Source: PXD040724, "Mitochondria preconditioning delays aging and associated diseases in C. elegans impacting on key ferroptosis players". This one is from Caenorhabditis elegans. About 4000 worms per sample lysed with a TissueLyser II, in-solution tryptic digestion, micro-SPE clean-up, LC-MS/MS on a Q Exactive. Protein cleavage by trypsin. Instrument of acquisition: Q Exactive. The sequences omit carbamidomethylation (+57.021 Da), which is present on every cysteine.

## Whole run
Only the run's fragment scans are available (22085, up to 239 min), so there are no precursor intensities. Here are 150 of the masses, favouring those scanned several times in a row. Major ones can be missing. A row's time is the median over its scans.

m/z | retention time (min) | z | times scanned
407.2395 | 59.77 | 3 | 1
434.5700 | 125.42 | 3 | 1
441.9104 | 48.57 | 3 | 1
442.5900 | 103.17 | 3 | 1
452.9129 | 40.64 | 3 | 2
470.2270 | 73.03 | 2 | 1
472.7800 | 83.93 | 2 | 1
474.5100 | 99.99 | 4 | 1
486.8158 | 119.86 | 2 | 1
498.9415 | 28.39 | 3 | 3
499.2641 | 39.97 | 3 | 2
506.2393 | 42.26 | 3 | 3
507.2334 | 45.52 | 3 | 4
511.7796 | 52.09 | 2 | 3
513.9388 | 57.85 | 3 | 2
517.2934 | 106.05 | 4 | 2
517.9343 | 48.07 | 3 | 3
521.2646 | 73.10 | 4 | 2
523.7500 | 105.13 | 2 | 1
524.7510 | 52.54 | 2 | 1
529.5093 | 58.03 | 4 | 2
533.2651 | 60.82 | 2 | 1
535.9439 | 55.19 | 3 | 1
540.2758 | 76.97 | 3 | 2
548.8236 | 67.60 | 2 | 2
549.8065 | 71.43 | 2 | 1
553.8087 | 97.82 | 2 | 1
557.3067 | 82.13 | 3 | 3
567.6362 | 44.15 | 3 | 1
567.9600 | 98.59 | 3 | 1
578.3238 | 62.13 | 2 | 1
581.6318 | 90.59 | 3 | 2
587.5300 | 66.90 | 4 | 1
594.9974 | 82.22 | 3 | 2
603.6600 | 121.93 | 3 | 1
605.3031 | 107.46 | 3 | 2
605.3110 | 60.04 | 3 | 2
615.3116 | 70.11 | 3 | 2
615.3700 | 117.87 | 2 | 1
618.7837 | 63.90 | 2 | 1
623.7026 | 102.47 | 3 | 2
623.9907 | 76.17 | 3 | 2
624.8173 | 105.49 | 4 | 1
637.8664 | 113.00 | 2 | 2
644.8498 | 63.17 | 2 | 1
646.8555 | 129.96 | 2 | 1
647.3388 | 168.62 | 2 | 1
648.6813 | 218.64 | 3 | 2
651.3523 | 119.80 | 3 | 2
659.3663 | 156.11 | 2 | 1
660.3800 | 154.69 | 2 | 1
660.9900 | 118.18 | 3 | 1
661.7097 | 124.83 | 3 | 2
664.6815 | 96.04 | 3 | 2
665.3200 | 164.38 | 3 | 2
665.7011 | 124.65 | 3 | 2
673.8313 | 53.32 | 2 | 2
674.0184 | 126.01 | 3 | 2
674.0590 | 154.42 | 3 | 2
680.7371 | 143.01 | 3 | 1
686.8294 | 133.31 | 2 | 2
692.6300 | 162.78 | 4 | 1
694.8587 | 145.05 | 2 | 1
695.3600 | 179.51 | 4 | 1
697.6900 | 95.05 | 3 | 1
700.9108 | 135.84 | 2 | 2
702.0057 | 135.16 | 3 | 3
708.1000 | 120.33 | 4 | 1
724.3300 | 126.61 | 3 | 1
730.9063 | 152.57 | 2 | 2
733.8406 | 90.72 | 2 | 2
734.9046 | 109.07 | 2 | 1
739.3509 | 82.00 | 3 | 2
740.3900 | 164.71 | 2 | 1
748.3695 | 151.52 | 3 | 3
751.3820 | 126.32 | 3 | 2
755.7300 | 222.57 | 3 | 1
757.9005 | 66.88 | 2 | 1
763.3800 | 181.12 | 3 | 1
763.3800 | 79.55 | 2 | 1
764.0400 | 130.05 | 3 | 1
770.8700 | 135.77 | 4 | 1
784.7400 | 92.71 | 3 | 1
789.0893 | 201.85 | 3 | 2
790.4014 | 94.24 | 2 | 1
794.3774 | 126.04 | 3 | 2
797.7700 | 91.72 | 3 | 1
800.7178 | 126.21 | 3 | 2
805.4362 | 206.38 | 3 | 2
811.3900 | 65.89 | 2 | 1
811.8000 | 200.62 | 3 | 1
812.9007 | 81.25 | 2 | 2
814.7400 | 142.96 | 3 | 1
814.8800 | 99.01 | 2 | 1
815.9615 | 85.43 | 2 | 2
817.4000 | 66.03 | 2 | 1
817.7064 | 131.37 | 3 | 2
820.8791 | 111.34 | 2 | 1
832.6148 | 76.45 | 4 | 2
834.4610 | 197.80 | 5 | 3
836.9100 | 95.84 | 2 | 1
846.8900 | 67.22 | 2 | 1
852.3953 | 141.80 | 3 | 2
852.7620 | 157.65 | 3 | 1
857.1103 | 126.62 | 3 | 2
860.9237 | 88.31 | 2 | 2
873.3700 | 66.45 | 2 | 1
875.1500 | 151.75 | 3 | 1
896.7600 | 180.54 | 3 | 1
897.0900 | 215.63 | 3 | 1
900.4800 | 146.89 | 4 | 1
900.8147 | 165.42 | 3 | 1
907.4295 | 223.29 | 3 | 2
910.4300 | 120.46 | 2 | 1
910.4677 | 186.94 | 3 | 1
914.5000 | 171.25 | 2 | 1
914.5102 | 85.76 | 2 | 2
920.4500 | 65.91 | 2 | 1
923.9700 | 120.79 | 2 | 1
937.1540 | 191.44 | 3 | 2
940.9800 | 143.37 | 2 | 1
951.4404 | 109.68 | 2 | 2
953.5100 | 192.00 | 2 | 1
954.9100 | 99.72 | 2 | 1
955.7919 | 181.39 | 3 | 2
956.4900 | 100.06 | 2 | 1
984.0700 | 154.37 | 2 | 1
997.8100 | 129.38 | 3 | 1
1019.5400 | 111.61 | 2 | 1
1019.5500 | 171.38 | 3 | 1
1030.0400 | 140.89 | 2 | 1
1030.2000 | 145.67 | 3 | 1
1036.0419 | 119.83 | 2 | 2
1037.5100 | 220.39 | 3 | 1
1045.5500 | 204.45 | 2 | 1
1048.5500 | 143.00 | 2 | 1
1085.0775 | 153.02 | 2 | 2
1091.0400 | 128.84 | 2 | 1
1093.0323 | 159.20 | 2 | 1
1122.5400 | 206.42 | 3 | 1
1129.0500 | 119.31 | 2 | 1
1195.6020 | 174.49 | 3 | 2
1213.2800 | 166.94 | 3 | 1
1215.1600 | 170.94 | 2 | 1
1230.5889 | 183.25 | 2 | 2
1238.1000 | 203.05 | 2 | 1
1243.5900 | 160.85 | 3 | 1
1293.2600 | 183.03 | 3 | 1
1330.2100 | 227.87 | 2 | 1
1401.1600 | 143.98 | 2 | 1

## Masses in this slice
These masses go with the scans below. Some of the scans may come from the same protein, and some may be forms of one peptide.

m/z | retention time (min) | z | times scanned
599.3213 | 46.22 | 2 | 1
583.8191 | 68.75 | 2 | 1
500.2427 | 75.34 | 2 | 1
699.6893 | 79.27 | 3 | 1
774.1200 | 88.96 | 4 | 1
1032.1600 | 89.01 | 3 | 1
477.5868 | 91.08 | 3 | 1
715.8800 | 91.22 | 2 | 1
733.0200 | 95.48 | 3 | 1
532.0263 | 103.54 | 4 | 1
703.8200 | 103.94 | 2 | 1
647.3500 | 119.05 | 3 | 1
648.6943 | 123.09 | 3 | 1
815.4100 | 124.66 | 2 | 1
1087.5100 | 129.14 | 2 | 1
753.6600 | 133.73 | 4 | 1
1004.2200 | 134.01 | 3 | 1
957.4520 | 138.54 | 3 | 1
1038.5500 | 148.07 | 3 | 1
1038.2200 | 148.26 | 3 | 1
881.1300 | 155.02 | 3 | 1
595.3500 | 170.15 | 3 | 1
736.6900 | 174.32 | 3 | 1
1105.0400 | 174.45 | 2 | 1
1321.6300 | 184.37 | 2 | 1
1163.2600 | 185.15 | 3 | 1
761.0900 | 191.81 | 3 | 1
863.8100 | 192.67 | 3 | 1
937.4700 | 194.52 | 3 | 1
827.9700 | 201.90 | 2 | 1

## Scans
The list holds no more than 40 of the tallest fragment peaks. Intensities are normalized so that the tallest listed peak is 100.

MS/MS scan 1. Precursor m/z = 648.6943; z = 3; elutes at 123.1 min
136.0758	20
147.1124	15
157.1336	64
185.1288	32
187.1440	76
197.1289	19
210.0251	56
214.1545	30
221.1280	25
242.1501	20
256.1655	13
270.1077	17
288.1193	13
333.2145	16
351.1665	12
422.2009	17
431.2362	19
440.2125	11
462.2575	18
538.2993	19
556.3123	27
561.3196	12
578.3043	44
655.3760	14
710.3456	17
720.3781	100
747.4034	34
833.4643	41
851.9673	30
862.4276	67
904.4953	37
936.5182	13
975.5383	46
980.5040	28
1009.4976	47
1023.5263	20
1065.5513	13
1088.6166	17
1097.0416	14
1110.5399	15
Peak labels: 214.1545 [a2]; 242.1501 [b2]; 256.1655 [internal LAA]; 431.2362 [y4]; 440.2125 [b5-NH3]; 538.2993 [b6-H2O]; 556.3123 [b6]; 578.3043 [y5]; 710.3456 [b8-H2O]; 720.3781 [y7]; 833.4643 [y8]; 851.9673 [y18^2]; 904.4953 [y9]; 975.5383 [y10]; 1088.6166 [y11]
Proposed peptides:
* QLGSAVGDKLAALAAFNAAR (highly likely, 90%)

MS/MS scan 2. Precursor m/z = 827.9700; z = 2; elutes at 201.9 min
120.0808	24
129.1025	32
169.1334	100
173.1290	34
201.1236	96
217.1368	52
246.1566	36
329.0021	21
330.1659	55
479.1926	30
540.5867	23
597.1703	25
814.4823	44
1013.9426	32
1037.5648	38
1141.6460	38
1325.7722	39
Peak labels: 173.1290 [a2]; 201.1236 [b2]; 246.1566 [y2]; 330.1659 [b3]; 814.4823 [y7]; 1141.6460 [y10]; 1325.7722 [y12]
Proposed peptides:
* TVEIADVIIQVLDAR (highly likely, 90%)

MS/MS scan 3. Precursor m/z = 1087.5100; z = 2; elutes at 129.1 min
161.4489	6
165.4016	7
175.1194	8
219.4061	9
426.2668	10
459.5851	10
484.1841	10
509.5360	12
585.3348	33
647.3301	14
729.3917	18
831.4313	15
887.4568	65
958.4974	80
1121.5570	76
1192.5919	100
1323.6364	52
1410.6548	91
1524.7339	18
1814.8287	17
Peak labels: 175.1194 [y1]; 585.3348 [y5]; 729.3917 [y7]; 887.4568 [y9]; 958.4974 [y10]; 1121.5570 [y11]; 1192.5919 [y12]; 1323.6364 [y13]; 1410.6548 [y14]; 1814.8287 [y17]
Proposed peptides:
* STGICMLSMAYAGTGSPDVVR as its M+1 isotope (almost certain, 99%)

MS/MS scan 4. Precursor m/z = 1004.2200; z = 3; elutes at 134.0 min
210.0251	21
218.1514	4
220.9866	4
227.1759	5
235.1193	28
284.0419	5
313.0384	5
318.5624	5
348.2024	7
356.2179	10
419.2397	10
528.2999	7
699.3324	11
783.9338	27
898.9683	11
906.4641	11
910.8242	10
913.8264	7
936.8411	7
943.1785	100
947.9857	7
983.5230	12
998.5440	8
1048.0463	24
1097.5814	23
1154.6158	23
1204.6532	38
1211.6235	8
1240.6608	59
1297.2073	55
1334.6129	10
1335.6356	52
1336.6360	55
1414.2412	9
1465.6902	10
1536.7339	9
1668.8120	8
Peak labels: 348.2024 [internal PHL]; 356.2179 [y6-H2O^2]; 419.2397 [b4]; 783.9338 [y15^2]; 983.5230 [y19^2]; 998.5440 [parent-NH3^3]; 1048.0463 [y20^2]; 1097.5814 [y21^2]; 1204.6532 [y23^2]
Proposed peptides:
* IAPHLATLVEAVNDVPASVEPSAVALRDR (highly likely, 90%)

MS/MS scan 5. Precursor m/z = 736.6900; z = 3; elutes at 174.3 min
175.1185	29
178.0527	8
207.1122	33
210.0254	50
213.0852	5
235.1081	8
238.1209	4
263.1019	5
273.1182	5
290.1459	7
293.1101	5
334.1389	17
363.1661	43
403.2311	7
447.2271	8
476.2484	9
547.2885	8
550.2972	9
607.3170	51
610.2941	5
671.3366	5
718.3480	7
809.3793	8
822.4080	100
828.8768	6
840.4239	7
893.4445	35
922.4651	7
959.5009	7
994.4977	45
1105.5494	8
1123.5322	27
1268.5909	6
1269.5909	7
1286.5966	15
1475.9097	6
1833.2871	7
Peak labels: 175.1185 [y1]; 207.1122 [a2]; 235.1081 [b2]; 263.1019 [internal FD]; 273.1182 [y2-NH3]; 290.1459 [y2]; 293.1101 [internal YE]; 334.1389 [internal AFD]; 363.1661 [b3]; 403.2311 [y3]; 447.2271 [y8^2]; 476.2484 [b4]; 547.2885 [b5]; 550.2972 [y4]; 607.3170 [y5]; 718.3480 [y6-NH3]; 809.3793 [b7]; 822.4080 [y7]; 893.4445 [y8]; 922.4651 [b8]; 994.4977 [y9]; 1123.5322 [y10]; 1268.5909 [y11-H2O]; 1269.5909 [y11-H2O 13C]; 1286.5966 [y11]
Proposed peptides:
* AYQIAFDLYETASQGFLDR (almost certain, 99%)

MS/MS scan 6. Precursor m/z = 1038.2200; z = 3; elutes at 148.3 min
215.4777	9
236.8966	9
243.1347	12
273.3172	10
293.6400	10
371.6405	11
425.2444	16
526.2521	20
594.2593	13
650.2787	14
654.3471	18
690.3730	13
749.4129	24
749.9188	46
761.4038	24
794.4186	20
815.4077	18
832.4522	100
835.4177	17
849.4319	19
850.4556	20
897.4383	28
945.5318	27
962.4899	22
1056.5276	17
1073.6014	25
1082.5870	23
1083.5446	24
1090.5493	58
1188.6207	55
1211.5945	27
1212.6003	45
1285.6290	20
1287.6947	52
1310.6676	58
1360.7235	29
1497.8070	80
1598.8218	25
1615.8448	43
Peak labels: 243.1347 [b2]; 526.2521 [internal PEDAL]; 690.3730 [y6]; 749.4129 [y14^2]; 761.4038 [y7]; 815.4077 [b7]; 832.4522 [y8]; 945.5318 [y9]; 962.4899 [b8]; 1073.6014 [y10]; 1188.6207 [y11]; 1287.6947 [y12]; 1310.6676 [b24-H2O^2]; 1497.8070 [y14]; 1598.8218 [b14-NH3]; 1615.8448 [b14]
Proposed peptides:
* ELTKVDEFKPEDALPIVDQLAANTNTLK (highly likely, 90%)

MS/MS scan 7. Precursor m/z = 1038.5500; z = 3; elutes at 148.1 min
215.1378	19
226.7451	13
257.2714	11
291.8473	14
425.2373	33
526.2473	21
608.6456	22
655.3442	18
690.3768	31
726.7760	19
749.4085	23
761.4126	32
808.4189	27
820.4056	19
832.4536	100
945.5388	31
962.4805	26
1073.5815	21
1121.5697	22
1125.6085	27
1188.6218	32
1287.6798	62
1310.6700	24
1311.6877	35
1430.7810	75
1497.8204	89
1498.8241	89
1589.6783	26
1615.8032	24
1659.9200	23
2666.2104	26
Peak labels: 215.1378 [a2]; 425.2373 [internal PIVD]; 526.2473 [internal PEDAL]; 690.3768 [y6]; 749.4085 [y14^2]; 761.4126 [y7]; 808.4189 [b14^2]; 832.4536 [y8]; 945.5388 [y9]; 962.4805 [b8]; 1073.5815 [y10]; 1188.6218 [y11]; 1287.6798 [y12]; 1310.6700 [b24-H2O^2]; 1497.8204 [y14]; 1498.8241 [y14 13C]; 1615.8032 [b14]
Proposed peptides:
* ELTKVDEFKPEDALPIVDQLAANTNTLK as its M+1 isotope (highly likely, 90%)

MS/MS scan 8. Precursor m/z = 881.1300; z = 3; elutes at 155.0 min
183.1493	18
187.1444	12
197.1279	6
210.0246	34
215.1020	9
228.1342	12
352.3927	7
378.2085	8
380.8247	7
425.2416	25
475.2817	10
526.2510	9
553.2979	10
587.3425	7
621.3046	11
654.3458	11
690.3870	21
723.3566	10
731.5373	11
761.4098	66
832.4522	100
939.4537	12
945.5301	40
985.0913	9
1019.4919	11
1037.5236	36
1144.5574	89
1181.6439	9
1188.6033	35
Compared with scan 6, the neutral mass is about 471.27 Da lighter. The peaks in common include scan 6's y6, y7, y8, y9 and y11. Moved by the same mass: scan 6's b14 to 1144.5574 (b10 here).
Peak labels: 215.1020 [b2]; 425.2416 [internal PIVD]; 475.2817 [y4]; 526.2510 [internal PEDAL]; 553.2979 [internal PIVDQ]; 621.3046 [b11^2]; 690.3870 [y6]; 761.4098 [y7]; 832.4522 [y8]; 945.5301 [y9]; 1144.5574 [b10]; 1188.6033 [y11]
Proposed peptides:
* VDEFKPEDALPIVDQLAANTNTLK (highly likely, 90%)

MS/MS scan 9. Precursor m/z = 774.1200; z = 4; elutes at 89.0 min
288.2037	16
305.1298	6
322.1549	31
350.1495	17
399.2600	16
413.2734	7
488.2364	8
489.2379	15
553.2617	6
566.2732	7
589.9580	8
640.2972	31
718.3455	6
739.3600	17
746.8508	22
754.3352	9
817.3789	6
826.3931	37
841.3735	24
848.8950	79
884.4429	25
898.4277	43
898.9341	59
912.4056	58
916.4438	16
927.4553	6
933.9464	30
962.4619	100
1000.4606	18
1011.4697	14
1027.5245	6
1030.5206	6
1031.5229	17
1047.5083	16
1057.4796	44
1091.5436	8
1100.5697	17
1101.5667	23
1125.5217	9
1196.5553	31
Peak labels: 553.2617 [y4]; 566.2732 [b16^3]; 640.2972 [y5]; 718.3455 [b13^2]; 739.3600 [y6]; 746.8508 [b14^2]; 826.3931 [y7]; 848.8950 [b16^2]; 898.4277 [b17^2]; 898.9341 [b17^2 13C]; 933.9464 [b18^2]; 962.4619 [b19^2]; 1000.4606 [y9]; 1047.5083 [b21^2]; 1057.4796 [y10]; 1125.5217 [b23-H2O^2]
Proposed peptides:
* TAENEPVRHGACLGFGVAGLGSSSVSNYEK (highly likely, 90%)

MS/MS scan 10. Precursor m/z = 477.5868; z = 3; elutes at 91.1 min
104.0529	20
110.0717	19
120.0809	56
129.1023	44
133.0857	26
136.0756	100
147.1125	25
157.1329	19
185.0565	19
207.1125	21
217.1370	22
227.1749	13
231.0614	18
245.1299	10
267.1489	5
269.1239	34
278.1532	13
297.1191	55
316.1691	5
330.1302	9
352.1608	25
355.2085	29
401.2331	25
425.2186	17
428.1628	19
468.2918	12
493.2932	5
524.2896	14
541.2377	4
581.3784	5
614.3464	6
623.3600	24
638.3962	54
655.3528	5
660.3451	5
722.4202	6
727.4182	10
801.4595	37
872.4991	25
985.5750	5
Peak labels: 104.0529 [M immonium]; 110.0717 [H immonium]; 129.1023 [y1-H2O]; 136.0756 [Y immonium]; 147.1125 [y1]; 217.1370 [internal ML-CO]; 227.1749 [internal LI]; 245.1299 [internal ML]; 297.1191 [b4-H2O]; 316.1691 [internal AML]; 355.2085 [y3]; 401.2331 [y7^2]; 428.1628 [b5-H2O]; 468.2918 [y4]; 493.2932 [y9^2]; 541.2377 [b6-H2O]; 581.3784 [y5]; 638.3962 [y6]; 801.4595 [y7]; 872.4991 [y8]; 985.5750 [y9]
Proposed peptides:
* EGGAMLAYGLIHAK (almost certain, 99%)

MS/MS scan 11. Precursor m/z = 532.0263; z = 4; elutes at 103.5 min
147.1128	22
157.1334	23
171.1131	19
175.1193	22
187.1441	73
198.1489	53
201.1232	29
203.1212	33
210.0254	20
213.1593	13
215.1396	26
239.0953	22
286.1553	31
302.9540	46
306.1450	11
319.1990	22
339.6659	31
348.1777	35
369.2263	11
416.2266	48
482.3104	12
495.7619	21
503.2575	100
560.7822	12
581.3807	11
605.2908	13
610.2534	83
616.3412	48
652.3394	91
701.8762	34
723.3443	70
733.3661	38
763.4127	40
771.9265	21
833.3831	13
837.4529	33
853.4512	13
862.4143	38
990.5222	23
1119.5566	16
Peak labels: 147.1128 [y1]; 201.1232 [y2-NH3]; 319.1990 [y3]; 495.7619 [y9^2]; 610.2534 [b6]; 652.3394 [y12^2]; 701.8762 [y13^2]; 723.3443 [b7]; 733.3661 [y7]; 862.4143 [y8]; 990.5222 [y9]; 1119.5566 [y10]
Proposed peptides:
* SAAHDQIVALEKEAEDVTAK (highly likely, 90%)

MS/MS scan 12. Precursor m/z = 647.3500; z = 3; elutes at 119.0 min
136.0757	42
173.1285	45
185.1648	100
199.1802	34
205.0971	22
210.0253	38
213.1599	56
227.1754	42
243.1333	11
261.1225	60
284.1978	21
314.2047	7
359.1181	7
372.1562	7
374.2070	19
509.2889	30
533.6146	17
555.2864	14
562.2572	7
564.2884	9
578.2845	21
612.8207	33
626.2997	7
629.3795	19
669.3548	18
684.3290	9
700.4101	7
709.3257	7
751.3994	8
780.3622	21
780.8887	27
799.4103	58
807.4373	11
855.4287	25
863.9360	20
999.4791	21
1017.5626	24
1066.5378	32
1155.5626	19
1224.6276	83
Peak labels: 136.0757 [Y immonium]; 185.1648 [a2]; 205.0971 [internal GF]; 213.1599 [b2]; 243.1333 [internal LE]; 261.1225 [internal PY]; 314.2047 [a3]; 374.2070 [internal PYL]; 555.2864 [y5]; 564.2884 [y10^2]; 612.8207 [y11^2]; 669.3548 [y12^2]; 684.3290 [y6]; 799.4103 [y14^2]; 855.4287 [y15-NH3^2]; 863.9360 [y15^2]; 999.4791 [y9]; 1224.6276 [y11]
Proposed peptides:
* VLEPYLPKESVEGFGFK as its M+1 isotope (almost certain, 99%)

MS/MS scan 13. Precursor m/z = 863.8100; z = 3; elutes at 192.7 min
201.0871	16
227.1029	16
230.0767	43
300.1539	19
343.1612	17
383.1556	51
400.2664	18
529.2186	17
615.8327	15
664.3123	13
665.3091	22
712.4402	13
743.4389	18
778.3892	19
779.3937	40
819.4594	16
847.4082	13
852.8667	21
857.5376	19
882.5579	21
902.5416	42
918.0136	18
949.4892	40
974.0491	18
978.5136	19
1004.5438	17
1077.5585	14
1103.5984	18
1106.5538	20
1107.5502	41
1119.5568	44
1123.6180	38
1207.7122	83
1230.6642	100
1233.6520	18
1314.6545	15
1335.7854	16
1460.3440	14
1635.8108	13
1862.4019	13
Peak labels: 230.0767 [b2]; 300.1539 [internal IDA]; 343.1612 [b3]; 400.2664 [y3]; 529.2186 [b5]; 712.4402 [y6]; 882.5579 [y8]; 974.0491 [y17^2]; 1107.5502 [b10-H2O]; 1123.6180 [y20^2]; 1207.7122 [y11]; 1335.7854 [y12]
Proposed peptides:
* NDIDALIEQLQQPLDAVLAQPKR as its M+1 isotope (highly likely, 90%)

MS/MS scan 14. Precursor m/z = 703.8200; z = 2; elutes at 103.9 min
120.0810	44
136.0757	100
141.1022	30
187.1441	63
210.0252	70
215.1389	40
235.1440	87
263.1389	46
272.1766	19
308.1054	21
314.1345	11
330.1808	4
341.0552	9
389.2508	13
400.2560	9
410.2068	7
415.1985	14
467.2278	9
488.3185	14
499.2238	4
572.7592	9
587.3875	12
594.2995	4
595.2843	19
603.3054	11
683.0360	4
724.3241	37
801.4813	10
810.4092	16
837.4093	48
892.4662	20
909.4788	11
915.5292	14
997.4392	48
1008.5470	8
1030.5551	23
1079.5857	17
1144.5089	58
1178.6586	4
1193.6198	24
Peak labels: 120.0810 [F immonium]; 136.0757 [Y immonium]; 235.1440 [a2]; 263.1389 [b2]; 308.1054 [internal FC]; 410.2068 [b3]; 467.2278 [y3]; 499.2238 [y7^2]; 572.7592 [y8^2]; 595.2843 [y4]; 724.3241 [y5]; 837.4093 [y6]; 997.4392 [y7]; 1144.5089 [y8]
Proposed peptides:
* VYFCLEQYER (almost certain, 99%)
Apparently also in the isolation window: TLYDNVDVVTIR, charge 2, m/z 704.38; its peaks: 215.1389 [b2]; 389.2508 [y3]; 488.3185 [y4]; 587.3875 [y5]; 801.4813 [y7]; 915.5292 [y8]; 1030.5551 [y9]; 1193.6198 [y10]

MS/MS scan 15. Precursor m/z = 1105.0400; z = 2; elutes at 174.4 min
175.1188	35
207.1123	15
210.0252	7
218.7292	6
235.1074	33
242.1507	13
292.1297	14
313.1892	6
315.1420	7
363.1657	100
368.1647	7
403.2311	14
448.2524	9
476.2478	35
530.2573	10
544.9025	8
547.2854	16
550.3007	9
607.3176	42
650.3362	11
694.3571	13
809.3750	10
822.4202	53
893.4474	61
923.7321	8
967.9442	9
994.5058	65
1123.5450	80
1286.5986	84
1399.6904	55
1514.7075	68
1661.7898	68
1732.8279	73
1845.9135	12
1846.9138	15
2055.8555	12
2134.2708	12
Peak labels: 175.1188 [y1]; 207.1123 [a2]; 235.1074 [b2]; 242.1507 [internal QI]; 292.1297 [internal YQ]; 313.1892 [internal QIA]; 363.1657 [b3]; 403.2311 [y3]; 448.2524 [a4]; 476.2478 [b4]; 530.2573 [b5-NH3]; 547.2854 [b5]; 550.3007 [y4]; 607.3176 [y5]; 694.3571 [b6]; 809.3750 [b7]; 822.4202 [y7]; 893.4474 [y8]; 994.5058 [y9]; 1123.5450 [y10]; 1286.5986 [y11]; 1399.6904 [y12]; 1514.7075 [y13]; 1661.7898 [y14]; 1732.8279 [y15]; 1845.9135 [y16]; 1846.9138 [y16 13C]
Proposed peptides:
* AYQIAFDLYETASQGFLDR as its M+1 isotope (almost certain, 99%)

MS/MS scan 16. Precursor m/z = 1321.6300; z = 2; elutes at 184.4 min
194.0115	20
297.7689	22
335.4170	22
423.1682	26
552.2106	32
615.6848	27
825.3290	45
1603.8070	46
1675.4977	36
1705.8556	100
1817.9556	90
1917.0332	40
Peak labels: 423.1682 [internal CYV]; 552.2106 [internal ECYV]; 825.3290 [b6]; 1603.8070 [y16]; 1817.9556 [y18]; 1917.0332 [y19]
Proposed peptides:
* ICECYVLTDNAEAAADTITSLIAK (about even, 60%)

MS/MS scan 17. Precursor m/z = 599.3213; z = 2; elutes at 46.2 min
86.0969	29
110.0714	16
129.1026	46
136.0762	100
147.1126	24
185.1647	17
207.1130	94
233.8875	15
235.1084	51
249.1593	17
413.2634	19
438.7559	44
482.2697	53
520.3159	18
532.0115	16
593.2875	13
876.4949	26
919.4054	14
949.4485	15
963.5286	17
Peak labels: 86.0969 [L/I immonium]; 129.1026 [y1-H2O]; 136.0762 [Y immonium]; 147.1126 [y1]; 207.1130 [a2]; 235.1084 [b2]; 438.7559 [y7^2]; 482.2697 [y8^2]; 520.3159 [y4]; 876.4949 [y7]; 963.5286 [y8]
Proposed peptides:
* AYSPMKPLYK (highly likely, 90%)

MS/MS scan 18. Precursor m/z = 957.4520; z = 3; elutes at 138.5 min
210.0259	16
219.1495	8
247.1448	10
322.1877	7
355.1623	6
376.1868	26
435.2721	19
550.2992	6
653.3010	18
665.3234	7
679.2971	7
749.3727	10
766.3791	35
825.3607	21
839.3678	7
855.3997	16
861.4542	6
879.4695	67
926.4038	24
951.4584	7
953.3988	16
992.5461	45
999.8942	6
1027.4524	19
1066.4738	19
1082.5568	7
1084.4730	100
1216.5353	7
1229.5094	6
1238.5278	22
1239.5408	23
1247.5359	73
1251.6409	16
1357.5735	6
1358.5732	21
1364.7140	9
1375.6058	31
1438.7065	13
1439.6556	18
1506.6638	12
Peak labels: 376.1868 [internal DFL]; 435.2721 [y3]; 550.2992 [y4]; 653.3010 [b7]; 665.3234 [y5]; 679.2971 [y11-H2O^2]; 766.3791 [b8]; 825.3607 [y6]; 861.4542 [b9-H2O]; 879.4695 [b9]; 926.4038 [y7]; 951.4584 [parent-H2O^3]; 992.5461 [b10]; 1027.4524 [y8]; 1066.4738 [y9-H2O]; 1084.4730 [y9]; 1229.5094 [y10-H2O]; 1247.5359 [y10]; 1251.6409 [b13]; 1357.5735 [y11-H2O]; 1358.5732 [y11-NH3]; 1364.7140 [b14]; 1375.6058 [y11]
Proposed peptides:
* TASAHNALLISN(deam)GLMQYGTTCDDFLR (highly likely, 90%)

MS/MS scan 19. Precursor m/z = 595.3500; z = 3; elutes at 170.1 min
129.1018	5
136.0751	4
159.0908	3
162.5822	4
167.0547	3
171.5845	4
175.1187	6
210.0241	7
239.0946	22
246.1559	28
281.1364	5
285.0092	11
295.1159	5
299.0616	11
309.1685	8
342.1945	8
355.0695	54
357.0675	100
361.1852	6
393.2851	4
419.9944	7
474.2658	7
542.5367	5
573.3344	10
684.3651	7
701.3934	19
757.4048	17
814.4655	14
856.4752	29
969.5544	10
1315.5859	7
Peak labels: 175.1187 [y1]; 246.1559 [y2]; 342.1945 [y6-H2O^2]; 361.1852 [y3]; 474.2658 [y4]; 573.3344 [y5]; 684.3651 [y6-NH3]; 701.3934 [y6]; 757.4048 [b7]; 856.4752 [b8]; 969.5544 [b9]
Proposed peptides:
* KTVEIADVIIQVLDAR as its M+1 isotope (almost certain, 99%)

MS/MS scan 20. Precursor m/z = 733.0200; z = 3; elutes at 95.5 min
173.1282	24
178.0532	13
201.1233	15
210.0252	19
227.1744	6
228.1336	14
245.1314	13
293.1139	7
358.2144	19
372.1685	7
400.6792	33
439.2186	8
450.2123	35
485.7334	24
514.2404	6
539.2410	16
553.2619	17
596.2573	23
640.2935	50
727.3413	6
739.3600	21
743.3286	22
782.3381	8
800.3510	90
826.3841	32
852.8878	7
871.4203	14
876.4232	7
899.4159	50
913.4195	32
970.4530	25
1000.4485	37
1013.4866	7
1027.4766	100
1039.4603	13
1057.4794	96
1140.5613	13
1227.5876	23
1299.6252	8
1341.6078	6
Compared with scan 9, this peptide measures about 896.41 Da lighter. Recurring here: scan 9's y4, y5, y6, y7, y9 and y10. Shifted by that mass, divided by the ion's charge: that scan's b16^2 to 400.6792 (b8^2 here), b17^2 to 450.2123 (b9^2 here), b18^2 to 485.7334 (b10^2 here).
Peak labels: 228.1336 [internal GVA]; 293.1139 [internal YE]; 372.1685 [b7^2]; 400.6792 [b8^2]; 439.2186 [y3]; 450.2123 [b9^2]; 485.7334 [b10^2]; 514.2404 [b11^2]; 539.2410 [b5]; 553.2619 [y4]; 596.2573 [b6]; 640.2935 [y5]; 727.3413 [parent-NH3^3]; 739.3600 [y6]; 743.3286 [b7]; 782.3381 [b8-H2O]; 800.3510 [b8]; 826.3841 [y7]; 871.4203 [a9]; 899.4159 [b9]; 913.4195 [y8]; 970.4530 [b10]; 1000.4485 [y9]; 1027.4766 [b11]; 1039.4603 [y10-H2O]; 1057.4794 [y10]; 1140.5613 [b12]; 1227.5876 [y12]
Proposed peptides:
* HGACLGFGVAGLGSSSVSNYEK (almost certain, 99%)

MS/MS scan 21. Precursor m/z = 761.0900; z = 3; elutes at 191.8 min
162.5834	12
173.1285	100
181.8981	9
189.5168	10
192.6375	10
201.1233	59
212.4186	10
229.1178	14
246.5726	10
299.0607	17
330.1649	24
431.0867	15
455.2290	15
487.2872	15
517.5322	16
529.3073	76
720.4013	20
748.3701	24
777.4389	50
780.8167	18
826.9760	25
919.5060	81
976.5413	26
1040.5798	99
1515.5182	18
Peak labels: 173.1285 [a2]; 201.1233 [b2]; 229.1178 [internal VE]; 330.1649 [b3]; 529.3073 [y5]; 720.4013 [y13^2]; 919.5060 [y17^2]; 1040.5798 [y19^2]
Proposed peptides:
* TVEIADVIIQVLDARDPLGSR as its M+1 isotope (highly likely, 90%)

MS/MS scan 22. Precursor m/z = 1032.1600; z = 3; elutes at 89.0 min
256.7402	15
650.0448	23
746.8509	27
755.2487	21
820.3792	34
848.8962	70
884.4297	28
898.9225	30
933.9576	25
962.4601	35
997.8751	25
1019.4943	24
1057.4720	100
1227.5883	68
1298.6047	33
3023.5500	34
Peak labels: 746.8509 [b14^2]; 820.3792 [b15^2]; 848.8962 [b16^2]; 933.9576 [b18^2]; 962.4601 [b19^2]; 1057.4720 [y10]; 1227.5883 [y12]; 1298.6047 [y13]
Proposed peptides:
* TAENEPVRHGACLGFGVAGLGSSSVSNYEK as its M+1 isotope (about even, 60%)

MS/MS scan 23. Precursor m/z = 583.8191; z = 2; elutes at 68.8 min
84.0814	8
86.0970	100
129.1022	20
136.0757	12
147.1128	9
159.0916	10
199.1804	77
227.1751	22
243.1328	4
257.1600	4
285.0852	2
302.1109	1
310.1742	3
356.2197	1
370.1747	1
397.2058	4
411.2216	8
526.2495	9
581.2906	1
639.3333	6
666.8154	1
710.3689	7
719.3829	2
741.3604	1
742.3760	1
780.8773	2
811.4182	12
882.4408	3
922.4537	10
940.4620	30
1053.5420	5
Peak labels: 84.0814 [K-NH3 immonium]; 86.0970 [L/I immonium]; 129.1022 [y1-H2O]; 136.0757 [Y immonium]; 147.1128 [y1]; 199.1804 [a2]; 227.1751 [b2]; 243.1328 [internal IE]; 310.1742 [y2]; 356.2197 [b3]; 397.2058 [y7-H2O^2]; 411.2216 [y3]; 526.2495 [y4]; 639.3333 [y5]; 710.3689 [y6]; 811.4182 [y7]; 922.4537 [y8-H2O]; 940.4620 [y8]; 1053.5420 [y9]
Proposed peptides:
* IIETAIDTYK (almost certain, 99%)

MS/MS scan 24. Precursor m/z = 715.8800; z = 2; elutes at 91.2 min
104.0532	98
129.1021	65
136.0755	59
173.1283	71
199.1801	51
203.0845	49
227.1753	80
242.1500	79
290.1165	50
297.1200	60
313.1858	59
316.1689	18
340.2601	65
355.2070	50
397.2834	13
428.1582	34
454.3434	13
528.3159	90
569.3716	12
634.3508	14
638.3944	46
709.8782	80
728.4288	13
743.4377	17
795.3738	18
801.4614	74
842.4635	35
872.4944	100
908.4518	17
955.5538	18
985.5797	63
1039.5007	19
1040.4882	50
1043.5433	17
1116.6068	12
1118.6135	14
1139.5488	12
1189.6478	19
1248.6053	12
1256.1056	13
The same neutral mass as scan 10, at another charge and at about the same time. Shared peaks include scan 10's y3, y6, y7, y8 and y9.
Peak labels: 104.0532 [M immonium]; 129.1021 [y1-H2O]; 136.0755 [Y immonium]; 297.1200 [b4-H2O]; 316.1689 [internal AML]; 355.2070 [y3]; 428.1582 [b5-H2O]; 638.3944 [y6]; 801.4614 [y7]; 872.4944 [y8]; 985.5797 [y9]; 1116.6068 [y10]
Proposed peptides:
* EGGAMLAYGLIHAK (highly likely, 90%)

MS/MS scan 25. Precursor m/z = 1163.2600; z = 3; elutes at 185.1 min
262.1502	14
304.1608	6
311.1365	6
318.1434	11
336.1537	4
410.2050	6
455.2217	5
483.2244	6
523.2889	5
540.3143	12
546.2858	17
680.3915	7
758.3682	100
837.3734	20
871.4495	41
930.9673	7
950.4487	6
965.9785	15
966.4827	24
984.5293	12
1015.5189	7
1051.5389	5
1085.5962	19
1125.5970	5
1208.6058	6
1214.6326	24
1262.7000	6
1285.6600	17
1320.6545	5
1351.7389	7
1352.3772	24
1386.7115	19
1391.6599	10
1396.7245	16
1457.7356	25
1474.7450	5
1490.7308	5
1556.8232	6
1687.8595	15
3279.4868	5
Peak labels: 304.1608 [y2]; 523.2889 [b6-NH3]; 540.3143 [b6]; 546.2858 [y4]; 758.3682 [y6]; 871.4495 [y7]; 930.9673 [b18^2]; 966.4827 [b19^2]; 984.5293 [y8]; 1051.5389 [b21^2]; 1085.5962 [y9]; 1214.6326 [y10]; 1285.6600 [y11]; 1386.7115 [y12]; 1457.7356 [y13]; 1474.7450 [y27^2]; 1490.7308 [b15]; 1556.8232 [y14]
Proposed peptides:
* AVIANAPSSDAHVQQ(deam)LEQAVATAETLIPDLEER (about even, 40%)
* AVIANAPSSDAHVQ(deam)QLEQAVATAETLIPDLEER (about even, 40%)
Positional isomers that this scan does not fully resolve.

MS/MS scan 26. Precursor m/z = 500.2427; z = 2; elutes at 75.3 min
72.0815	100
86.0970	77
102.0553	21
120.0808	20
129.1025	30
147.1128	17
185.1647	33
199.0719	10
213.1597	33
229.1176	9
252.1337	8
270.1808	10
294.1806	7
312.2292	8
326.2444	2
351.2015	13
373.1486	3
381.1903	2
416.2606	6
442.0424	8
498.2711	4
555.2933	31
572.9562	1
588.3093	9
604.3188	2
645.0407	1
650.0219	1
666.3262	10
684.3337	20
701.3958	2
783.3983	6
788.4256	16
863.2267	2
Peak labels: 72.0815 [V immonium]; 102.0553 [a1]; 120.0808 [F immonium]; 129.1025 [y1-H2O]; 147.1128 [y1]; 199.0719 [b2-H2O]; 229.1176 [internal VE]; 294.1806 [y2]; 351.2015 [y3]; 498.2711 [y4]; 555.2933 [y5]; 666.3262 [y6-H2O]; 684.3337 [y6]; 783.3983 [y7]
Proposed peptides:
* ESVEGFGFK (almost certain, 99%)

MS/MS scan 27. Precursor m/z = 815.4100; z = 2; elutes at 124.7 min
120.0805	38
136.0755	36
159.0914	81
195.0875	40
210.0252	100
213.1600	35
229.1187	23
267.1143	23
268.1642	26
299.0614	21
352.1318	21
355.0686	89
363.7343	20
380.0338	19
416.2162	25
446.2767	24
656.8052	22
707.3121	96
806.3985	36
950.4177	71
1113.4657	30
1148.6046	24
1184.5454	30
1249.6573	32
Peak labels: 159.0914 [W immonium]; 195.0875 [b2]; 446.2767 [y3]; 806.3985 [parent-H2O^2]; 1148.6046 [y10]; 1184.5454 [b12]; 1249.6573 [y11]
Proposed peptides:
* HGDATAMSTLAQWLK (highly likely, 90%)

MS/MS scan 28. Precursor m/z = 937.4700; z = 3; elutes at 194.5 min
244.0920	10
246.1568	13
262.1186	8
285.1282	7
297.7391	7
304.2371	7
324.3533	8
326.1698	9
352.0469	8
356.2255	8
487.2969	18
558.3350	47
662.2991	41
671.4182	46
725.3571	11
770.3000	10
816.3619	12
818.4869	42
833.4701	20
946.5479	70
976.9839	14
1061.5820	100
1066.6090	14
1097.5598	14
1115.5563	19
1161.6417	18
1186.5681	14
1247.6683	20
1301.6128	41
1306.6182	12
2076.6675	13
Peak labels: 244.0920 [internal DQ]; 246.1568 [y2]; 262.1186 [internal FN]; 326.1698 [b3-H2O]; 487.2969 [y4]; 558.3350 [y5]; 671.4182 [y6]; 725.3571 [b6]; 818.4869 [y7]; 946.5479 [y8]; 1061.5820 [y9]; 1097.5598 [b9-H2O]; 1115.5563 [b9]; 1247.6683 [y11]; 1301.6128 [b11]
Proposed peptides:
* ETIMLHYNLADFNSVDQFLAQLAR as its M+1 isotope (more likely than not, 70%)
* ETIMLHYNLADFN(deam)SVDQFLAQLAR (less likely, 15%)
The extra dalton could be deamidation or an isotope peak.

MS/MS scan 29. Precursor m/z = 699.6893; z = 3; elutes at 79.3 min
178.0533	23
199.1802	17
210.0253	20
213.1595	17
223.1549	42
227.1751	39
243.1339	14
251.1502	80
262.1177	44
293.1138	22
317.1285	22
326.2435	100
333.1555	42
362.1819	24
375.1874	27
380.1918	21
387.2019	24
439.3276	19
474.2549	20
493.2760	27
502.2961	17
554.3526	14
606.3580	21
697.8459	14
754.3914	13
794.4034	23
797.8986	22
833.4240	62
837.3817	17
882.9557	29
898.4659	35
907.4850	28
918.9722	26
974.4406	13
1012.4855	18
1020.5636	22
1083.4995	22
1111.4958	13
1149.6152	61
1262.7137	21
Peak labels: 262.1177 [b2]; 333.1555 [b3]; 697.8459 [y13^2]; 754.3914 [y14^2]; 797.8986 [y15^2]; 833.4240 [y16^2]; 837.3817 [y8]; 882.9557 [y17^2]; 974.4406 [y9]; 1111.4958 [y10]
Proposed peptides:
* FNAVASLGLIHHGQESSAMK (highly likely, 90%)
Apparently also in the isolation window: HLEIIYEINQK, charge 2, m/z 700.38; its peaks: 251.1502 [b2]; 380.1918 [b3]; 493.2760 [b4]; 502.2961 [y4]; 606.3580 [b5]; 794.4034 [y6]; 898.4659 [b7]; 907.4850 [y7]; 1149.6152 [y9]

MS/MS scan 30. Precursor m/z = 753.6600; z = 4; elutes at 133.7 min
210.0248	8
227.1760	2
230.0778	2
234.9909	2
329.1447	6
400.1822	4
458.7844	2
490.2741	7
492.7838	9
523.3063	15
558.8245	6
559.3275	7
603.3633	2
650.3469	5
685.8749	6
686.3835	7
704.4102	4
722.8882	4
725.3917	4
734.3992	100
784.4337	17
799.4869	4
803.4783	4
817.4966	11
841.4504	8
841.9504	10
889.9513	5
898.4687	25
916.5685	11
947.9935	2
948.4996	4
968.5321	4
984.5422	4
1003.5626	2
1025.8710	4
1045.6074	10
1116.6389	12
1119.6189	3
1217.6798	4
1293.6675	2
Peak labels: 230.0778 [internal ND]; 329.1447 [internal VND]; 400.1822 [internal AVND]; 458.7844 [b9^2]; 492.7838 [y9^2]; 523.3063 [b10^2]; 558.8245 [b11^2]; 559.3275 [y4]; 603.3633 [b6]; 650.3469 [y12^2]; 685.8749 [y13^2]; 704.4102 [b7]; 722.8882 [b14^2]; 725.3917 [y14-H2O^2]; 734.3992 [y14^2]; 799.4869 [b8-H2O]; 817.4966 [b8]; 841.4504 [y16^2]; 841.9504 [y16^2 13C]; 889.9513 [y17-NH3^2]; 898.4687 [y17^2]; 916.5685 [b9]; 947.9935 [y18^2]; 948.4996 [y18^2 13C]; 984.5422 [y9]; 1045.6074 [b10]; 1116.6389 [b11]
Proposed peptides:
* IAPHLATLVEAVNDVPASVEPSAVALRDR as its M+1 isotope (highly likely, 95%)

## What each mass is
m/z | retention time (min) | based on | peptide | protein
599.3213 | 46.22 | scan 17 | AYSPMKPLYK | rpn-2
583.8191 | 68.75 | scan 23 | IIETAIDTYK | rpn-2
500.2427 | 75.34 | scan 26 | ESVEGFGFK | rpn-2
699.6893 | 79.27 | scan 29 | FNAVASLGLIHHGQESSAMK | rpn-2
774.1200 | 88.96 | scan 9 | TAENEPVRHGACLGFGVAGLGSSSVSNYEK | rpn-2
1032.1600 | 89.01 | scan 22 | TAENEPVRHGACLGFGVAGLGSSSVSNYEK as its M+1 isotope (uncertain) | rpn-2, if the peptide is right
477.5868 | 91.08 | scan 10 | EGGAMLAYGLIHAK | rpn-2
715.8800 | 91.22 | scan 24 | EGGAMLAYGLIHAK | rpn-2
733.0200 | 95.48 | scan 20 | HGACLGFGVAGLGSSSVSNYEK | rpn-2
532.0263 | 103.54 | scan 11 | SAAHDQIVALEKEAEDVTAK | anc-1
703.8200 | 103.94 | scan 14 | VYFCLEQYER | rpn-2
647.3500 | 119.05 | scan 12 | VLEPYLPKESVEGFGFK as its M+1 isotope | rpn-2
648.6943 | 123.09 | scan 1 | QLGSAVGDKLAALAAFNAAR | anc-1
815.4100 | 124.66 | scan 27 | HGDATAMSTLAQWLK | rpn-2
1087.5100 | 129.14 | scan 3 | STGICMLSMAYAGTGSPDVVR as its M+1 isotope | rpn-2
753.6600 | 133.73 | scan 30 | IAPHLATLVEAVNDVPASVEPSAVALRDR as its M+1 isotope | anc-1
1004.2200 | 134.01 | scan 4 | IAPHLATLVEAVNDVPASVEPSAVALRDR | anc-1
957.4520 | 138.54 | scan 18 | TASAHNALLISN(deam)GLMQYGTTCDDFLR | rpn-2
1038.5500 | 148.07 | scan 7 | ELTKVDEFKPEDALPIVDQLAANTNTLK as its M+1 isotope | anc-1
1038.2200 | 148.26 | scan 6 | ELTKVDEFKPEDALPIVDQLAANTNTLK | anc-1
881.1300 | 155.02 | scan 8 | VDEFKPEDALPIVDQLAANTNTLK | anc-1
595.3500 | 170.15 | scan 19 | KTVEIADVIIQVLDAR as its M+1 isotope | nst-1
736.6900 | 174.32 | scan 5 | AYQIAFDLYETASQGFLDR | rpn-2
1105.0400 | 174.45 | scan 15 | AYQIAFDLYETASQGFLDR as its M+1 isotope | rpn-2
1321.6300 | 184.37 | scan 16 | ICECYVLTDNAEAAADTITSLIAK (uncertain) | rpn-2, if the peptide is right
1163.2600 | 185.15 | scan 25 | AVIANAPSSDAHVQQ(deam)LEQAVATAETLIPDLEER (only a guess) | anc-1, if the peptide is right
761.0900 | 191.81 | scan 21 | TVEIADVIIQVLDARDPLGSR as its M+1 isotope | nst-1
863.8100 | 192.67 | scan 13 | NDIDALIEQLQQPLDAVLAQPKR as its M+1 isotope | anc-1
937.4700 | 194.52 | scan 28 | ETIMLHYNLADFNSVDQFLAQLAR as its M+1 isotope (uncertain) | nst-1
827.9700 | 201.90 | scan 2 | TVEIADVIIQVLDAR | nst-1

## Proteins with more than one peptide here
- Scans 1, 4, 6, 7, 8, 11, 13 and 30: 6 peptides of Nuclear anchorage protein 1 (anc-1, Q9N4M4). These scans cover residues 2998-3017, 3133-3161, 3287-3314, 3440-3459 and 3644-3666 of its 8545 residues. Scan 25 may belong here too.
- Scans 2, 19, 21 and 28: 4 peptides of Guanine nucleotide-binding protein-like 3 homolog (nst-1, Q21086). These scans cover residues 143-164 and 355-378 of its 556 residues.
- Scans 3, 5, 9, 10, 12, 14, 15, 17, 18, 20, 23, 24, 26, 27 and 29: 13 peptides of 26S proteasome non-ATPase regulatory subunit 1 (rpn-2, Q18115). These scans cover residues 84-93, 123-132, 265-283, 339-364, 379-474, 559-579 and 907-916 of its 965 residues. Scans 16 and 22 may belong here too.